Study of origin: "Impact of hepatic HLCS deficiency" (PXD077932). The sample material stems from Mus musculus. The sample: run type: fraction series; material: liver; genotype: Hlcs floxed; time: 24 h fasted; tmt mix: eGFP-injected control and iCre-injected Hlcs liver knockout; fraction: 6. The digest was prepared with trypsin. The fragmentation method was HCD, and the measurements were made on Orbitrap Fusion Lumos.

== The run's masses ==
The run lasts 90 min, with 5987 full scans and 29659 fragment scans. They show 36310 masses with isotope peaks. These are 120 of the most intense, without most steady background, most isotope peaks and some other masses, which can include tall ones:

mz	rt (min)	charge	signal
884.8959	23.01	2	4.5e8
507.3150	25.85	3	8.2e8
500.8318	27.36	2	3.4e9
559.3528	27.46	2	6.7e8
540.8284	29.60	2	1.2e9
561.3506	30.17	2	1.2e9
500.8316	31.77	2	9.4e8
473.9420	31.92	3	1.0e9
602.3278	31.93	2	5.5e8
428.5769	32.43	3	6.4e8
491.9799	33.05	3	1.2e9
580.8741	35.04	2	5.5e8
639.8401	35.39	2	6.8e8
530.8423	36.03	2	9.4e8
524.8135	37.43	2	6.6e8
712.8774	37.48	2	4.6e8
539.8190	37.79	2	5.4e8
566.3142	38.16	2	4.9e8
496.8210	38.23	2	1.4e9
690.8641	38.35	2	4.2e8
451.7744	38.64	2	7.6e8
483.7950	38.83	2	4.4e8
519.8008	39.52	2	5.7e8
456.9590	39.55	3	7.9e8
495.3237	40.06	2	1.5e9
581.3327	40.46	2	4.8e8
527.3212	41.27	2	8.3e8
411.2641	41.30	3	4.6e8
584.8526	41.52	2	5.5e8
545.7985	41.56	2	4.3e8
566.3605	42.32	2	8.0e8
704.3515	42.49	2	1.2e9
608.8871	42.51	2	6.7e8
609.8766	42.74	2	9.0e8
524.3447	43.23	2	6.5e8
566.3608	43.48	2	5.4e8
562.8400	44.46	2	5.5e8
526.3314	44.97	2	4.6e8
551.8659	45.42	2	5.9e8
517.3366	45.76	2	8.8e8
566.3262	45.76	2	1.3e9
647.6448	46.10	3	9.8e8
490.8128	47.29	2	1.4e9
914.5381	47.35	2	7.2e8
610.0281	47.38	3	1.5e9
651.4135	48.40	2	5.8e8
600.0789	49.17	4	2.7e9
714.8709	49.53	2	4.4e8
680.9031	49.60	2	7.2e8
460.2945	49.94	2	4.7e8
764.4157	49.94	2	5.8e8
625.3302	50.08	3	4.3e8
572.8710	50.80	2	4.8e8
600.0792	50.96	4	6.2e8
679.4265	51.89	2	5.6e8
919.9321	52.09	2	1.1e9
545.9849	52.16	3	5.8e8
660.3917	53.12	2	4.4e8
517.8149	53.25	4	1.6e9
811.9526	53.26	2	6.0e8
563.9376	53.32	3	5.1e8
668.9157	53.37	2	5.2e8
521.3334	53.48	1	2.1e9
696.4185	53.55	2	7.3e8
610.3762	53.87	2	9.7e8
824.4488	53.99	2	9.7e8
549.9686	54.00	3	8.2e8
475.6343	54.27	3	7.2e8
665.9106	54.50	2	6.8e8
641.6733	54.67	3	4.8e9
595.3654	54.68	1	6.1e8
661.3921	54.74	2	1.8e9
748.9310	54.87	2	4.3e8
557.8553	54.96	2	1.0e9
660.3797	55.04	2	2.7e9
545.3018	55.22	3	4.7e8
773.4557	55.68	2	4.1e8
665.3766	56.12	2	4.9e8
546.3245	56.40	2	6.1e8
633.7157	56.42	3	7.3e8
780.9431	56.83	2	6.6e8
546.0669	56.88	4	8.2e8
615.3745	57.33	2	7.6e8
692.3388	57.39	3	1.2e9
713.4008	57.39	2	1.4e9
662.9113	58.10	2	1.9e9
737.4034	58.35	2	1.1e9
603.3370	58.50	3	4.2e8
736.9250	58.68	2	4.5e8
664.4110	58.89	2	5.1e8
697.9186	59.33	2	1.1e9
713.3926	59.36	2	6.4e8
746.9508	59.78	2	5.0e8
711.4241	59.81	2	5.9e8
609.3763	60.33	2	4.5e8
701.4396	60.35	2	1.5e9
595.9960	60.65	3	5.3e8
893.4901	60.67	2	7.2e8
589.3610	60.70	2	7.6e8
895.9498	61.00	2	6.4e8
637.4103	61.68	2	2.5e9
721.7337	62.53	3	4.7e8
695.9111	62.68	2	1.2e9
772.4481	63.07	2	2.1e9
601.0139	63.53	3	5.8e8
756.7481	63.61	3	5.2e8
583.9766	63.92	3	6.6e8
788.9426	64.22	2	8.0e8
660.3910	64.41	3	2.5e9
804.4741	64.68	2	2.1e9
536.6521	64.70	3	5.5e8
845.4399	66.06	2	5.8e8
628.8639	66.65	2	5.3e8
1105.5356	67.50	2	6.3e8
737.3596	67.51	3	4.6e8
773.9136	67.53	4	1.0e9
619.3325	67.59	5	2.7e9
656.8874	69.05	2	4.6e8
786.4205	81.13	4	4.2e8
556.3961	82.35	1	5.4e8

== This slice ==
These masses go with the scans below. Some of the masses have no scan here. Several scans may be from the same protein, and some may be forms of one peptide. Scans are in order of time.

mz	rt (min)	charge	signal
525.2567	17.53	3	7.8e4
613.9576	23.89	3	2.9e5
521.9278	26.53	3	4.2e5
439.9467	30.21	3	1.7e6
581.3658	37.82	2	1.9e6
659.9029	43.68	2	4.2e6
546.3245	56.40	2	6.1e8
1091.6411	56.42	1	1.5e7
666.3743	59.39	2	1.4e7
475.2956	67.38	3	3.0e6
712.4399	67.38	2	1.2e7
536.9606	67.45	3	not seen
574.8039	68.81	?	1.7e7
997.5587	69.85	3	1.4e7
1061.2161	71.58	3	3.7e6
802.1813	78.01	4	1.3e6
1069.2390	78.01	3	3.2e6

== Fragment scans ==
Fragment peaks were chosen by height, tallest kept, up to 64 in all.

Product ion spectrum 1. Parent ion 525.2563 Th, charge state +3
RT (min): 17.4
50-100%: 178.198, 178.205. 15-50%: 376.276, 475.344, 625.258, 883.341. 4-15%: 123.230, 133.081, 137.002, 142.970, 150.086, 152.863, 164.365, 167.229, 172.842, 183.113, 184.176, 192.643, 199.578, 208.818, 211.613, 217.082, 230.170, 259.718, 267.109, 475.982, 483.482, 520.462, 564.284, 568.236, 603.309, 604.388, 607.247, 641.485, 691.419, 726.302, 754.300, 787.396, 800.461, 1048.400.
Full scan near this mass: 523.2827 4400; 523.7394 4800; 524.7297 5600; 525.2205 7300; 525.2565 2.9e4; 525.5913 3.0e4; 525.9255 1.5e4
Peak annotations:
230.170,cleaved tag
267.109,b2
376.276,y1
475.344,y2
568.236,b5
604.388,y3
607.247,b6-H2O
625.258,b6
691.419,y4
726.302,a7
754.300,b7
883.341,b8
Possible peptides:
- HEETAGEESEVK(tmt) (99%)

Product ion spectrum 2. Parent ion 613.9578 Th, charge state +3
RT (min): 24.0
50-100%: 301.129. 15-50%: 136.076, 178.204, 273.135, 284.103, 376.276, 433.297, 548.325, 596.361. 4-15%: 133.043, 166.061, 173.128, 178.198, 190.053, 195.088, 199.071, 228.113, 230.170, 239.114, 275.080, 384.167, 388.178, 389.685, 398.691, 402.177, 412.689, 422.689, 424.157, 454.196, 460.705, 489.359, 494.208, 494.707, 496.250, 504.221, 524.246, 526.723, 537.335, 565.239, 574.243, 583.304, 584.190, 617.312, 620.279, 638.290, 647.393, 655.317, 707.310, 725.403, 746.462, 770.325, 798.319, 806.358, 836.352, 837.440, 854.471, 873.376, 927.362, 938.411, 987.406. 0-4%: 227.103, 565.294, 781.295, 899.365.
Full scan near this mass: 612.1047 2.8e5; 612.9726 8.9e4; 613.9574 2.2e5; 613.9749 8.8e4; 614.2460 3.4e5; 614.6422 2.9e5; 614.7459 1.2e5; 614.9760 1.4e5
Peak annotations:
133.043,C(cam) immonium
136.076,Y immonium
230.170,cleaved tag
376.276,y1
433.297,y2
494.208,b6++
494.707,b6++ 13C
565.294,b3-H2O
583.304,b3
596.361,y3
620.279,y8-H2O++
725.403,y4
987.406,b6
Possible peptides:
- (tmt)-HESC(cam)EDQEYGK(tmt) (99%)

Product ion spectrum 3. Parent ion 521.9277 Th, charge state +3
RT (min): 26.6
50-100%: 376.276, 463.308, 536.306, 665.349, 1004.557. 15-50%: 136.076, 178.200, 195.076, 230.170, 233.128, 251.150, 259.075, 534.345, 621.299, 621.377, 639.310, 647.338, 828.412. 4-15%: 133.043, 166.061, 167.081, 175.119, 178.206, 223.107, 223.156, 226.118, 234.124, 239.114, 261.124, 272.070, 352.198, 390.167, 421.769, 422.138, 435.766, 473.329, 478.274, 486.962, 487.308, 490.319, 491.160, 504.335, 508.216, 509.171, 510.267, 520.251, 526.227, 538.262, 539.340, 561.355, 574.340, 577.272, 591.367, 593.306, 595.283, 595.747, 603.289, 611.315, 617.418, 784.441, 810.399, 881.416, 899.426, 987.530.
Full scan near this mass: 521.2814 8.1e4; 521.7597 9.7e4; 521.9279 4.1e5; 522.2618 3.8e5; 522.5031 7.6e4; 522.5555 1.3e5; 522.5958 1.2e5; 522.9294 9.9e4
Peak annotations:
133.043,C(cam) immonium
136.076,Y immonium
223.156,a2
230.170,cleaved tag
233.128,int. PY-CO
239.114,int. HT
251.150,b2
261.124,int. PY
352.198,b3
376.276,y1
390.167,int. PYE
510.267,a5
520.251,b5-H2O
536.306,y2
538.262,b5
611.315,a6
621.299,b6-H2O
639.310,b6
647.338,y3-H2O
665.349,y3
810.399,y4-H2O
828.412,y4
881.416,b8-H2O
899.426,b8
Possible peptides:
- IHTGETPYEC(cam)K(tmt) (99%)

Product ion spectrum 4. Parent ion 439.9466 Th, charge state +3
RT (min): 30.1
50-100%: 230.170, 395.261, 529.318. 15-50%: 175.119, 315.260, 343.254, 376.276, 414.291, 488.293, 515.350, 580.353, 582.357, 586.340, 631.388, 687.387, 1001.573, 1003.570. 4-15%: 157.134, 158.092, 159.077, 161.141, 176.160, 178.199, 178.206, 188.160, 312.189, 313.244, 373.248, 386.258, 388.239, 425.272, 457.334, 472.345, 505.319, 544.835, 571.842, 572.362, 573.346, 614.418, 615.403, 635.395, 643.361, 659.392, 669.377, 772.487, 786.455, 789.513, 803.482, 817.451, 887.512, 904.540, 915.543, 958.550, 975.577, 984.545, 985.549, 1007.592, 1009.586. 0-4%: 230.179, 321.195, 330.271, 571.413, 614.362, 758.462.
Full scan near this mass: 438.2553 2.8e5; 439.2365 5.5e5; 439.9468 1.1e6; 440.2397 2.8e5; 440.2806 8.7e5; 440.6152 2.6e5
Peak annotations:
158.092,y1-NH3
159.077,int. GT
175.119,y1
230.170,cleaved tag
315.260,a1
343.254,b1
386.258,y5-H2O++
395.261,y5++
414.291,b2
457.334,int. VK(tmt)
488.293,y7++
515.350,y2-NH3
529.318,b3
572.362,b7++
586.340,b4
614.418,y3-NH3
615.403,int. GTVK(tmt)
659.392,a5
669.377,b5-H2O
687.387,b5
758.462,a6
772.487,y5-NH3
786.455,b6
789.513,y5
887.512,y6-NH3
904.540,y6
958.550,y7-NH3
975.577,y7
Possible peptides:
- (tmt)-IADGTVK(tmt)R (99%)

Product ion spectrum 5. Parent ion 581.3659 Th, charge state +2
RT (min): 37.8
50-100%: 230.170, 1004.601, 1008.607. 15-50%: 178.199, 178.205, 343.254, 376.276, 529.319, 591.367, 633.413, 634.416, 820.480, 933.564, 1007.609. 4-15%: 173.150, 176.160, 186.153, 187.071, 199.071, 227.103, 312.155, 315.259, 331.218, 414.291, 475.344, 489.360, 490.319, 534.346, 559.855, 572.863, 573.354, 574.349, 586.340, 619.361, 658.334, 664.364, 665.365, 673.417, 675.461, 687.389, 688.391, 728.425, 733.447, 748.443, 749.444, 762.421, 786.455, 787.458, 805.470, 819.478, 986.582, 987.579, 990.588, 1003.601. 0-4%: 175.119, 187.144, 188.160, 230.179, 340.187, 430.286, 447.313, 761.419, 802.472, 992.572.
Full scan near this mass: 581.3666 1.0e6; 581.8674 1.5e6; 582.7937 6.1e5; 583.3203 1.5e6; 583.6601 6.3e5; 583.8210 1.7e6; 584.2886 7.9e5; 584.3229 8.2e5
Compared with scan 4, the neutral mass is about 156.10 Da lighter. Recurring here: that scan's b1, b2, b3, b4, b5 and b6. Moved by the same mass: that scan's y5 to 633.413 (y4 here), y6 to 748.443 (y5 here), y7 to 819.478 (y6 here).
Peak annotations:
230.170,cleaved tag
315.259,a1
343.254,b1
376.276,y1
414.291,b2
475.344,y2
529.319,b3
586.340,b4
633.413,y4
687.389,b5
748.443,y5
786.455,b6
819.478,y6
Possible peptides:
- (tmt)-IADGTVK(tmt) (99%)

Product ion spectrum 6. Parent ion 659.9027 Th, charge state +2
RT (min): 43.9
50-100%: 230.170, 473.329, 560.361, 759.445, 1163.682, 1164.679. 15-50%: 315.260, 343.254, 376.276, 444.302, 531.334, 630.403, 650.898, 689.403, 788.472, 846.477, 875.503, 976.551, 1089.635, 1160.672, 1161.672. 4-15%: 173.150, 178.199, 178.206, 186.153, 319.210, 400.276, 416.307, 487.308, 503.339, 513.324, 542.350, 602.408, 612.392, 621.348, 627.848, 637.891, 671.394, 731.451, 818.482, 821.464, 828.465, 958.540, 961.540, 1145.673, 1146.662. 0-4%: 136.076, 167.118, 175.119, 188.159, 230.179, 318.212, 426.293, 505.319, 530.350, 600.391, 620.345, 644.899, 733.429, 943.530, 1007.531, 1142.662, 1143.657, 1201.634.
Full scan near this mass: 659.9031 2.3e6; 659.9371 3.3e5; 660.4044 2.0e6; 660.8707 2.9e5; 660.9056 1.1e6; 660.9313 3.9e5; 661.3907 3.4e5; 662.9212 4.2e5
Peak annotations:
230.170,cleaved tag
315.260,a1
343.254,b1
376.276,y1
416.307,a2
426.293,b2-H2O
444.302,b2
473.329,y2
503.339,a3
513.324,b3-H2O
531.334,b3
542.350,y3-H2O
560.361,y3
602.408,a4
612.392,b4-H2O
630.403,b4
650.898,parent-H2O++
671.394,y4-H2O
689.403,y4
731.451,a5
759.445,b5
788.472,y5
818.482,a6
828.465,b6-H2O
846.477,b6
875.503,y6
943.530,b7
958.540,y7-H2O
976.551,y7
Possible peptides:
- (tmt)-LTSVESPK(tmt) (99%)

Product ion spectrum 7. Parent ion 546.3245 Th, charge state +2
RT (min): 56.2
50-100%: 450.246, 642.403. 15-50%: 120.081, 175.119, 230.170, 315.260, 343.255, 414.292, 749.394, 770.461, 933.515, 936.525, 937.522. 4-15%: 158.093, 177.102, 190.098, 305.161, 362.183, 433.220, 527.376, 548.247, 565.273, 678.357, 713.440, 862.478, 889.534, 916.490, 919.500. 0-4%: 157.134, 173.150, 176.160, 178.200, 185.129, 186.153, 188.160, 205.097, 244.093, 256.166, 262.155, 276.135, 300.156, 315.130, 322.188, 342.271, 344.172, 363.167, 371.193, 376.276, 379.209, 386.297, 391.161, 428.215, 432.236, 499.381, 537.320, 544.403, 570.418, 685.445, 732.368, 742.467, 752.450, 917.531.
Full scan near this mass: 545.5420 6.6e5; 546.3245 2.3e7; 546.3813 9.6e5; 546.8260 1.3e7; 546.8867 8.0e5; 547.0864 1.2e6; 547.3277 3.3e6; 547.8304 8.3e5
Peak annotations:
120.081,F immonium
157.134,int. AI-CO
158.093,y1-NH3
175.119,y1
177.102,int. GF-CO
185.129,int. AI
205.097,int. GF
230.170,cleaved tag
244.093,int. DAG
276.135,int. AGF
300.156,int. AID
305.161,y2-NH3
315.260,a1
322.188,y2
343.255,b1
362.183,y3-NH3
371.193,int. AIDA
379.209,y3
386.297,a2
391.161,int. DAGF
414.292,b2
432.236,y4-H2O
433.220,y4-NH3
450.246,y4
499.381,a3
527.376,b3
537.320,parent-H2O++
548.247,y5-NH3
565.273,y5
642.403,b4
678.357,y6
685.445,a5
713.440,b5
732.368,y7-NH3
742.467,a6
749.394,y7
752.450,b6-H2O
770.461,b6
889.534,a7
917.531,b7
Possible peptides:
- (tmt)-IAIDAGFR (99%)

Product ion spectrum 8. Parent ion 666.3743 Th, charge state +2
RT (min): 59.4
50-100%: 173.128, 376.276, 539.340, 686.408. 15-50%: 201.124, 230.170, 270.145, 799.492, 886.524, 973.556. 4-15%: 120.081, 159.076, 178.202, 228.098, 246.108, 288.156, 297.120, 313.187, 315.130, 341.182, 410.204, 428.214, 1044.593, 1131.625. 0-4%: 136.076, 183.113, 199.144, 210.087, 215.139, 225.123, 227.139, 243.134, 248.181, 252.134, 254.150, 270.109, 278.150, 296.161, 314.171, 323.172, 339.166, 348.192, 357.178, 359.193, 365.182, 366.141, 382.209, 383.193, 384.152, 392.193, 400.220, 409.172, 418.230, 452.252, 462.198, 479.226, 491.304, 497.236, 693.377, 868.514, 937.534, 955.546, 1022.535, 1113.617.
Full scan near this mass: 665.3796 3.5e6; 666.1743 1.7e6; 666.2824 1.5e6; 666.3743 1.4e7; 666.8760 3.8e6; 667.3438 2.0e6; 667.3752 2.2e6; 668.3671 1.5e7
Peak annotations:
120.081,F immonium
136.076,Y immonium
159.076,int. SA
173.128,a2
183.113,b2-H2O
201.124,b2
228.098,int. SAS-H2O
230.170,cleaved tag
246.108,int. SAS
270.145,b3-H2O
288.156,b3
341.182,b4-H2O
348.192,int. SLF
359.193,b4
376.276,y1
428.214,b5-H2O
539.340,y2
686.408,y3
799.492,y4
868.514,y5-H2O
886.524,y5
955.546,y6-H2O
973.556,y6
1044.593,y7
1113.617,y8-H2O
1131.625,y8
Possible peptides:
- SLSASSLFYK(tmt) (99%)

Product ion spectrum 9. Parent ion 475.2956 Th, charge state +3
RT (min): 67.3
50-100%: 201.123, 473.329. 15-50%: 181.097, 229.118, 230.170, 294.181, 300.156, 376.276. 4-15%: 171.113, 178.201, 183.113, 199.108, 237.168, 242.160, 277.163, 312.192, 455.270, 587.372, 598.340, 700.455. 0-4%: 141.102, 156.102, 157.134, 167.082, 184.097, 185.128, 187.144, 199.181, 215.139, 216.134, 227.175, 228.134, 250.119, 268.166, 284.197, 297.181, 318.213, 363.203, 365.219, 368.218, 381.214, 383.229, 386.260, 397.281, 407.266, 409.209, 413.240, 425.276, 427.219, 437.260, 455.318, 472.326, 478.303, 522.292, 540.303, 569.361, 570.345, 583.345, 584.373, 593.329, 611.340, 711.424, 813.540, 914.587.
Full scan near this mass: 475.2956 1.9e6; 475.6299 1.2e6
Peak annotations:
157.134,int. LA-CO
171.113,int. PT-CO
181.097,int. PT-H2O
185.128,int. LA
187.144,int. TL-CO
199.108,int. PT
199.181,int. LL-CO
201.123,a2
215.139,int. TL
227.175,int. LL
228.134,int. LN
229.118,b2
230.170,cleaved tag
237.168,y2++
294.181,int. LPT-H2O
300.156,b3
312.192,int. LPT
376.276,y1
383.229,int. ALPT
413.240,b4
425.276,int. LPTL
455.318,y2-H2O
473.329,y2
569.361,y3-H2O
570.345,y3-NH3
583.345,a6
587.372,y3
593.329,b6-H2O
611.340,b6
700.455,y4
813.540,y5
914.587,y6
Possible peptides:
- DLALPTLLNPK(tmt) (99%)

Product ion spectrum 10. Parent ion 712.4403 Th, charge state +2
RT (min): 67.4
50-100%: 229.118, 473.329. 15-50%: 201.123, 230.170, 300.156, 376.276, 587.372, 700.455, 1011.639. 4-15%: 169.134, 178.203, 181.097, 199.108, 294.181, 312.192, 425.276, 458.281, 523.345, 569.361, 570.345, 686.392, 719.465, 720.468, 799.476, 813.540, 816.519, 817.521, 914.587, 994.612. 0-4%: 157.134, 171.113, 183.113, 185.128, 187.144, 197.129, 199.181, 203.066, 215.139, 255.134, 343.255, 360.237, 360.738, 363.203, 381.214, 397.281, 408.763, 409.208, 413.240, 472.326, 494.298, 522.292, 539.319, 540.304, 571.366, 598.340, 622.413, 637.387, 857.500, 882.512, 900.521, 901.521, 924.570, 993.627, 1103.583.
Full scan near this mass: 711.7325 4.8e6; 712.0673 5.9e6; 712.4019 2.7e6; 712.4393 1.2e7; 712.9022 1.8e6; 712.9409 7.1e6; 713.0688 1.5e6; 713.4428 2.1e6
The same neutral mass as scan 9, in a different charge state and at about the same time. Shared peaks include scan 9's b3, b4, y1, y2, y3, y4, y5 and y6.
Peak annotations:
157.134,int. LA-CO
171.113,int. PT-CO
181.097,int. PT-H2O
185.128,int. LA
187.144,int. TL-CO
197.129,int. TL-H2O
199.108,int. PT
201.123,a2
215.139,int. TL
229.118,b2
230.170,cleaved tag
294.181,int. LPT-H2O
300.156,b3
312.192,int. LPT
376.276,y1
413.240,b4
425.276,int. LPTL
473.329,y2
539.319,int. PTLLN
569.361,y3-H2O
570.345,y3-NH3
587.372,y3
700.455,y4
813.540,y5
914.587,y6
993.627,y7-H2O
994.612,y7-NH3
1011.639,y7
Possible peptides:
- DLALPTLLNPK(tmt) (99%)

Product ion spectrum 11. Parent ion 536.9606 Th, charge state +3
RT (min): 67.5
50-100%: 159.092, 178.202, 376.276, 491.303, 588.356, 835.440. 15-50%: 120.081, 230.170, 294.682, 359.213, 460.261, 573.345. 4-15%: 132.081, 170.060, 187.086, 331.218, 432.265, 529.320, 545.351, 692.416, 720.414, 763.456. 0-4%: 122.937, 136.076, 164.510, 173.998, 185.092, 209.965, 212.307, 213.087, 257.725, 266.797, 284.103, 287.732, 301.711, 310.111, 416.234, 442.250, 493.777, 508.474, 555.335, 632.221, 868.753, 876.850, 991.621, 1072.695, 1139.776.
Peak annotations:
120.081,F immonium
159.092,W immonium
185.092,int. PD-CO
213.087,int. PD
230.170,cleaved tag
294.682,y3++
331.218,a1
359.213,b1
376.276,y1
432.265,a2
442.250,b2-H2O
460.261,b2
491.303,y2
545.351,a3
555.335,b3-H2O
573.345,b3
588.356,y3
692.416,a4
720.414,b4
835.440,b5
Possible peptides:
- (tmt)-ETLFDWPDK(tmt) (99%)

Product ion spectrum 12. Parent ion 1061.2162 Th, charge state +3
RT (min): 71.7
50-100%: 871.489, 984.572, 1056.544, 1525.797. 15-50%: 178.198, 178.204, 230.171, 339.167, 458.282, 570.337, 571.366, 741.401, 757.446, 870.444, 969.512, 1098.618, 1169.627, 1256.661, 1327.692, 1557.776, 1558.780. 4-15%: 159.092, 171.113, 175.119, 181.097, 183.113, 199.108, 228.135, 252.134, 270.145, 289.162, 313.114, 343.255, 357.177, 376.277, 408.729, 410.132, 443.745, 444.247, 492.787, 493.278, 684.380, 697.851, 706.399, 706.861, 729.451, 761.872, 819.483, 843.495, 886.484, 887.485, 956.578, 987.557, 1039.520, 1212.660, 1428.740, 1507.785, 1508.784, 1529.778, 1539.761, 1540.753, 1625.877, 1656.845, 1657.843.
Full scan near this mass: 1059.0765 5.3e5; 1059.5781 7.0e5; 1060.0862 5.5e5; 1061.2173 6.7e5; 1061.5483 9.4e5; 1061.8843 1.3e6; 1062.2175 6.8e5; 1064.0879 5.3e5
Peak annotations:
159.092,W immonium
171.113,int. PT-CO
175.119,y1
181.097,int. PT-H2O
199.108,int. PT
228.135,int. NL
230.171,cleaved tag
252.134,int. PTA-H2O
270.145,int. PTA
289.162,y2
343.255,b1
357.177,int. PTAS
458.282,b2
570.337,y5
571.366,b3
684.380,y6
729.451,a4
741.401,y7
757.446,b4
843.495,a5
870.444,y8
871.489,b5
956.578,a6
969.512,y9
984.572,b6
1039.520,y10-NH3
1056.544,y10
1098.618,b7
1169.627,y11
1212.660,b8
1256.661,y12
1327.692,b9
1428.740,b10
1507.785,y15-H2O
1508.784,y15-NH3
1525.797,y15
1529.778,a11
1539.761,b11-H2O
1540.753,b11-NH3
1557.776,b11
1558.780,b11 13C
1656.845,b12
1657.843,b12 13C
Possible peptides:
- (tmt)-LDLWNLNNDTEVPTASISVEGNPALNR (99%)

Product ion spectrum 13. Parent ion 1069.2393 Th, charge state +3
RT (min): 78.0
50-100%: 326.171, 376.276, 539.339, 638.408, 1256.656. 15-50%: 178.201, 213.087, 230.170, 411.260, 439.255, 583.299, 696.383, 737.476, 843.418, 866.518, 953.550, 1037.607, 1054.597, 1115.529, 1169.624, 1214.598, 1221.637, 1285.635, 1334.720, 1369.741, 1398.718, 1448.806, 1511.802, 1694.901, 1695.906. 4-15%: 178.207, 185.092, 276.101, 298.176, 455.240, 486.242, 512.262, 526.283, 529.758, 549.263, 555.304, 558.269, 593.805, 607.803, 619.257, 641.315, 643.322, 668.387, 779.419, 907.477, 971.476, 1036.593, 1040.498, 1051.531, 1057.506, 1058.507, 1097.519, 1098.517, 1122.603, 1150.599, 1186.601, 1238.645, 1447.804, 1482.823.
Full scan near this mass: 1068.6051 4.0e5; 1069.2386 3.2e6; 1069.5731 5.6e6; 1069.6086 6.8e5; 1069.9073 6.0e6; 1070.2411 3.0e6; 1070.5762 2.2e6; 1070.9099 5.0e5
Peak annotations:
185.092,int. PD-CO
213.087,int. PD
230.170,cleaved tag
276.101,int. M(ox)Q
326.171,int. LPD
376.276,y1
439.255,int. LLPD
455.240,b4
486.242,b9++
512.262,b5
529.758,b10++
539.339,y2
549.263,b11-H2O++
555.304,a6
558.269,b11++
583.299,b6
607.803,b12++
638.408,y3
641.315,int. PDLISD
643.322,b13++
668.387,a7
696.383,b7
737.476,y4
779.419,b8-CH4SO
843.418,b8
866.518,y5
907.477,b9-CH4SO
953.550,y6
971.476,b9
1036.593,y7-H2O
1040.498,b10-H2O
1051.531,b11-CH4SO
1054.597,y7
1058.507,b10
1097.519,b11-H2O
1098.517,b11-H2O 13C
1115.529,b11
1150.599,b12-CH4SO
1169.624,y8
1186.601,a12
1214.598,b12
1221.637,b13-CH4SO
1238.645,y9-H2O
1256.656,y9
1285.635,b13
1334.720,b14-CH4SO
1369.741,y10
1398.718,b14
1447.804,b15-CH4SO
1448.806,b15-CH4SO 13C
1482.823,y11
1511.802,b15
1694.901,y13
1695.906,y13 13C
Possible peptides:
- GLFHGAIM(ox)QSGVALLPDLISDTSEVVYK(tmt) (99%)

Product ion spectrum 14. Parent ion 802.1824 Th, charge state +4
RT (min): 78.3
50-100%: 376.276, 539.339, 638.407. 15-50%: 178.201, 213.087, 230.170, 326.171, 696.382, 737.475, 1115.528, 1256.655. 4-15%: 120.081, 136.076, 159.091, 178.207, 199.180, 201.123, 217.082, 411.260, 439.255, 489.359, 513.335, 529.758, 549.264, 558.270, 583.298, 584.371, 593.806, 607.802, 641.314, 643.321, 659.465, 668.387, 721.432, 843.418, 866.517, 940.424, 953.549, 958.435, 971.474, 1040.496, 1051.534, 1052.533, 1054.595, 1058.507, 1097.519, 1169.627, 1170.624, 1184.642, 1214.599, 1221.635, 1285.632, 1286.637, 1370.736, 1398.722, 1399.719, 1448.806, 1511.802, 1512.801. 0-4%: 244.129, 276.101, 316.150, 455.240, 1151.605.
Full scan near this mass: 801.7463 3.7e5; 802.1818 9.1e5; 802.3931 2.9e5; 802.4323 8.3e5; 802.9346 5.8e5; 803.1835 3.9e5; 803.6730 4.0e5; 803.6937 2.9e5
Same neutral mass as scan 13, at another charge and at about the same time. The peaks in common include that scan's y2, y3, y4, y5, y6, y7, y8 and y9.
Peak annotations:
120.081,F immonium
136.076,Y immonium
201.123,int. IS
213.087,int. PD
217.082,int. DT
230.170,cleaved tag
244.129,int. SGV
276.101,int. M(ox)Q
316.150,int. ISD
326.171,int. LPD
376.276,y1
439.255,int. LLPD
455.240,b4
529.758,b10++
539.339,y2
549.264,b11-H2O++
558.270,b11++
583.298,b6
607.802,b12++
638.407,y3
641.314,int. PDLISD
643.321,b13++
668.387,a7
696.382,b7
737.475,y4
843.418,b8
866.517,y5
953.549,y6
971.474,b9
1040.496,b10-H2O
1051.534,b11-CH4SO
1052.533,b11-CH4SO 13C
1054.595,y7
1058.507,b10
1097.519,b11-H2O
1115.528,b11
1151.605,y8-H2O
1169.627,y8
1170.624,y8 13C
1214.599,b12
1221.635,b13-CH4SO
1256.655,y9
1285.632,b13
1286.637,b13 13C
1398.722,b14
1399.719,b14 13C
1511.802,b15
1512.801,b15 13C
Possible peptides:
- GLFHGAIM(ox)QSGVALLPDLISDTSEVVYK(tmt) (99%)

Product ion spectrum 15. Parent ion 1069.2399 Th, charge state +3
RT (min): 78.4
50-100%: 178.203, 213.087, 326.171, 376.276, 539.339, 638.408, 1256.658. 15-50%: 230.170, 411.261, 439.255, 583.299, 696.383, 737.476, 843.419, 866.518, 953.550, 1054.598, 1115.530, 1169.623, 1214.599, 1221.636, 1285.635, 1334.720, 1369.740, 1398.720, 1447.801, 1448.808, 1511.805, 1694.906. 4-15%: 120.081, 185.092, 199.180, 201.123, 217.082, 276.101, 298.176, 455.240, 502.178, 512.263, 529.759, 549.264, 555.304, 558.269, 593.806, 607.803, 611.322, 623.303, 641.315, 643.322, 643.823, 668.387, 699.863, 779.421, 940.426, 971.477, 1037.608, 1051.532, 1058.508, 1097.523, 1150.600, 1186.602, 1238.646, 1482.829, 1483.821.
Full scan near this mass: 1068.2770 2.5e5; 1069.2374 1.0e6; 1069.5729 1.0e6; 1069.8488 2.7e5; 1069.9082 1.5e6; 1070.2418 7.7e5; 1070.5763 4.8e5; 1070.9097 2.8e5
The same precursor as scan 13 and at about the same time. Recurring here: scan 13's y5, y6, y7, y8, y9, y10, y11 and y13.
Peak annotations:
120.081,F immonium
185.092,int. PD-CO
201.123,int. IS
213.087,int. PD
217.082,int. DT
230.170,cleaved tag
276.101,int. M(ox)Q
326.171,int. LPD
376.276,y1
439.255,int. LLPD
455.240,b4
512.263,b5
529.759,b10++
539.339,y2
549.264,b11-H2O++
555.304,a6
558.269,b11++
583.299,b6
607.803,b12++
638.408,y3
641.315,int. PDLISD
643.322,b13++
643.823,b13++ 13C
668.387,a7
696.383,b7
699.863,b14++
737.476,y4
779.421,b8-CH4SO
843.419,b8
866.518,y5
953.550,y6
971.477,b9
1051.532,b11-CH4SO
1054.598,y7
1058.508,b10
1097.523,b11-H2O
1115.530,b11
1150.600,b12-CH4SO
1169.623,y8
1186.602,a12
1214.599,b12
1221.636,b13-CH4SO
1238.646,y9-H2O
1256.658,y9
1285.635,b13
1334.720,b14-CH4SO
1369.740,y10
1398.720,b14
1447.801,b15-CH4SO
1448.808,b15-CH4SO 13C
1482.829,y11
1483.821,y11 13C
1511.805,b15
1694.906,y13
Possible peptides:
- GLFHGAIM(ox)QSGVALLPDLISDTSEVVYK(tmt) (99%)

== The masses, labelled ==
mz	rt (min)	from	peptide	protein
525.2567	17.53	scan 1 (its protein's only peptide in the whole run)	HEETAGEESEVK(tmt)	Tmf1 (rests on one peptide)
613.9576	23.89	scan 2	(tmt)-HESC(cam)EDQEYGK(tmt)	Zfp871
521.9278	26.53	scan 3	IHTGETPYEC(cam)K(tmt)	Zfp871
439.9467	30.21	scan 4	(tmt)-IADGTVK(tmt)R	Akr1c6
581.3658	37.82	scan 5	(tmt)-IADGTVK(tmt)	Akr1c6
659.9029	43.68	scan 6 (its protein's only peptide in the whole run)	(tmt)-LTSVESPK(tmt)	Nmi (rests on one peptide)
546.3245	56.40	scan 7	(tmt)-IAIDAGFR	Akr1c6
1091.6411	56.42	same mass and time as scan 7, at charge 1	(tmt)-IAIDAGFR	Akr1c6
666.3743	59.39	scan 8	SLSASSLFYK(tmt)	Mogs
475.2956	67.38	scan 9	DLALPTLLNPK(tmt)	Mogs
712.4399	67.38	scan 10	DLALPTLLNPK(tmt)	Mogs
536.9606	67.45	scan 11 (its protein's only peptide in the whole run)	(tmt)-ETLFDWPDK(tmt)	Cdo1 (rests on one peptide)
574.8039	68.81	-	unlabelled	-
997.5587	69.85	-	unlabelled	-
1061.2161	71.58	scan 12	(tmt)-LDLWNLNNDTEVPTASISVEGNPALNR	Dync1i2
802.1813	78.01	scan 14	GLFHGAIM(ox)QSGVALLPDLISDTSEVVYK(tmt)	Ces2a
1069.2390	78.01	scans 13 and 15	GLFHGAIM(ox)QSGVALLPDLISDTSEVVYK(tmt)	Ces2a

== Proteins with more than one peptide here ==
- Scans 2 and 3: 2 peptides of MKIAA3006 protein (Zfp871, Q80T67). These scans cover residues 130-140 and 328-338 of its 617 residues.
- Scans 4, 5 and 7: 3 peptides of Estradiol 17 beta-dehydrogenase 5 (Akr1c6, P70694). These scans cover residues 40-47 and 69-76 of its 323 residues.
- Scans 8, 9 and 10: 2 peptides of Mannosyl-oligosaccharide glucosidase (Mogs, Q80UM7). These scans cover residues 563-573 and 727-736 of its 834 residues.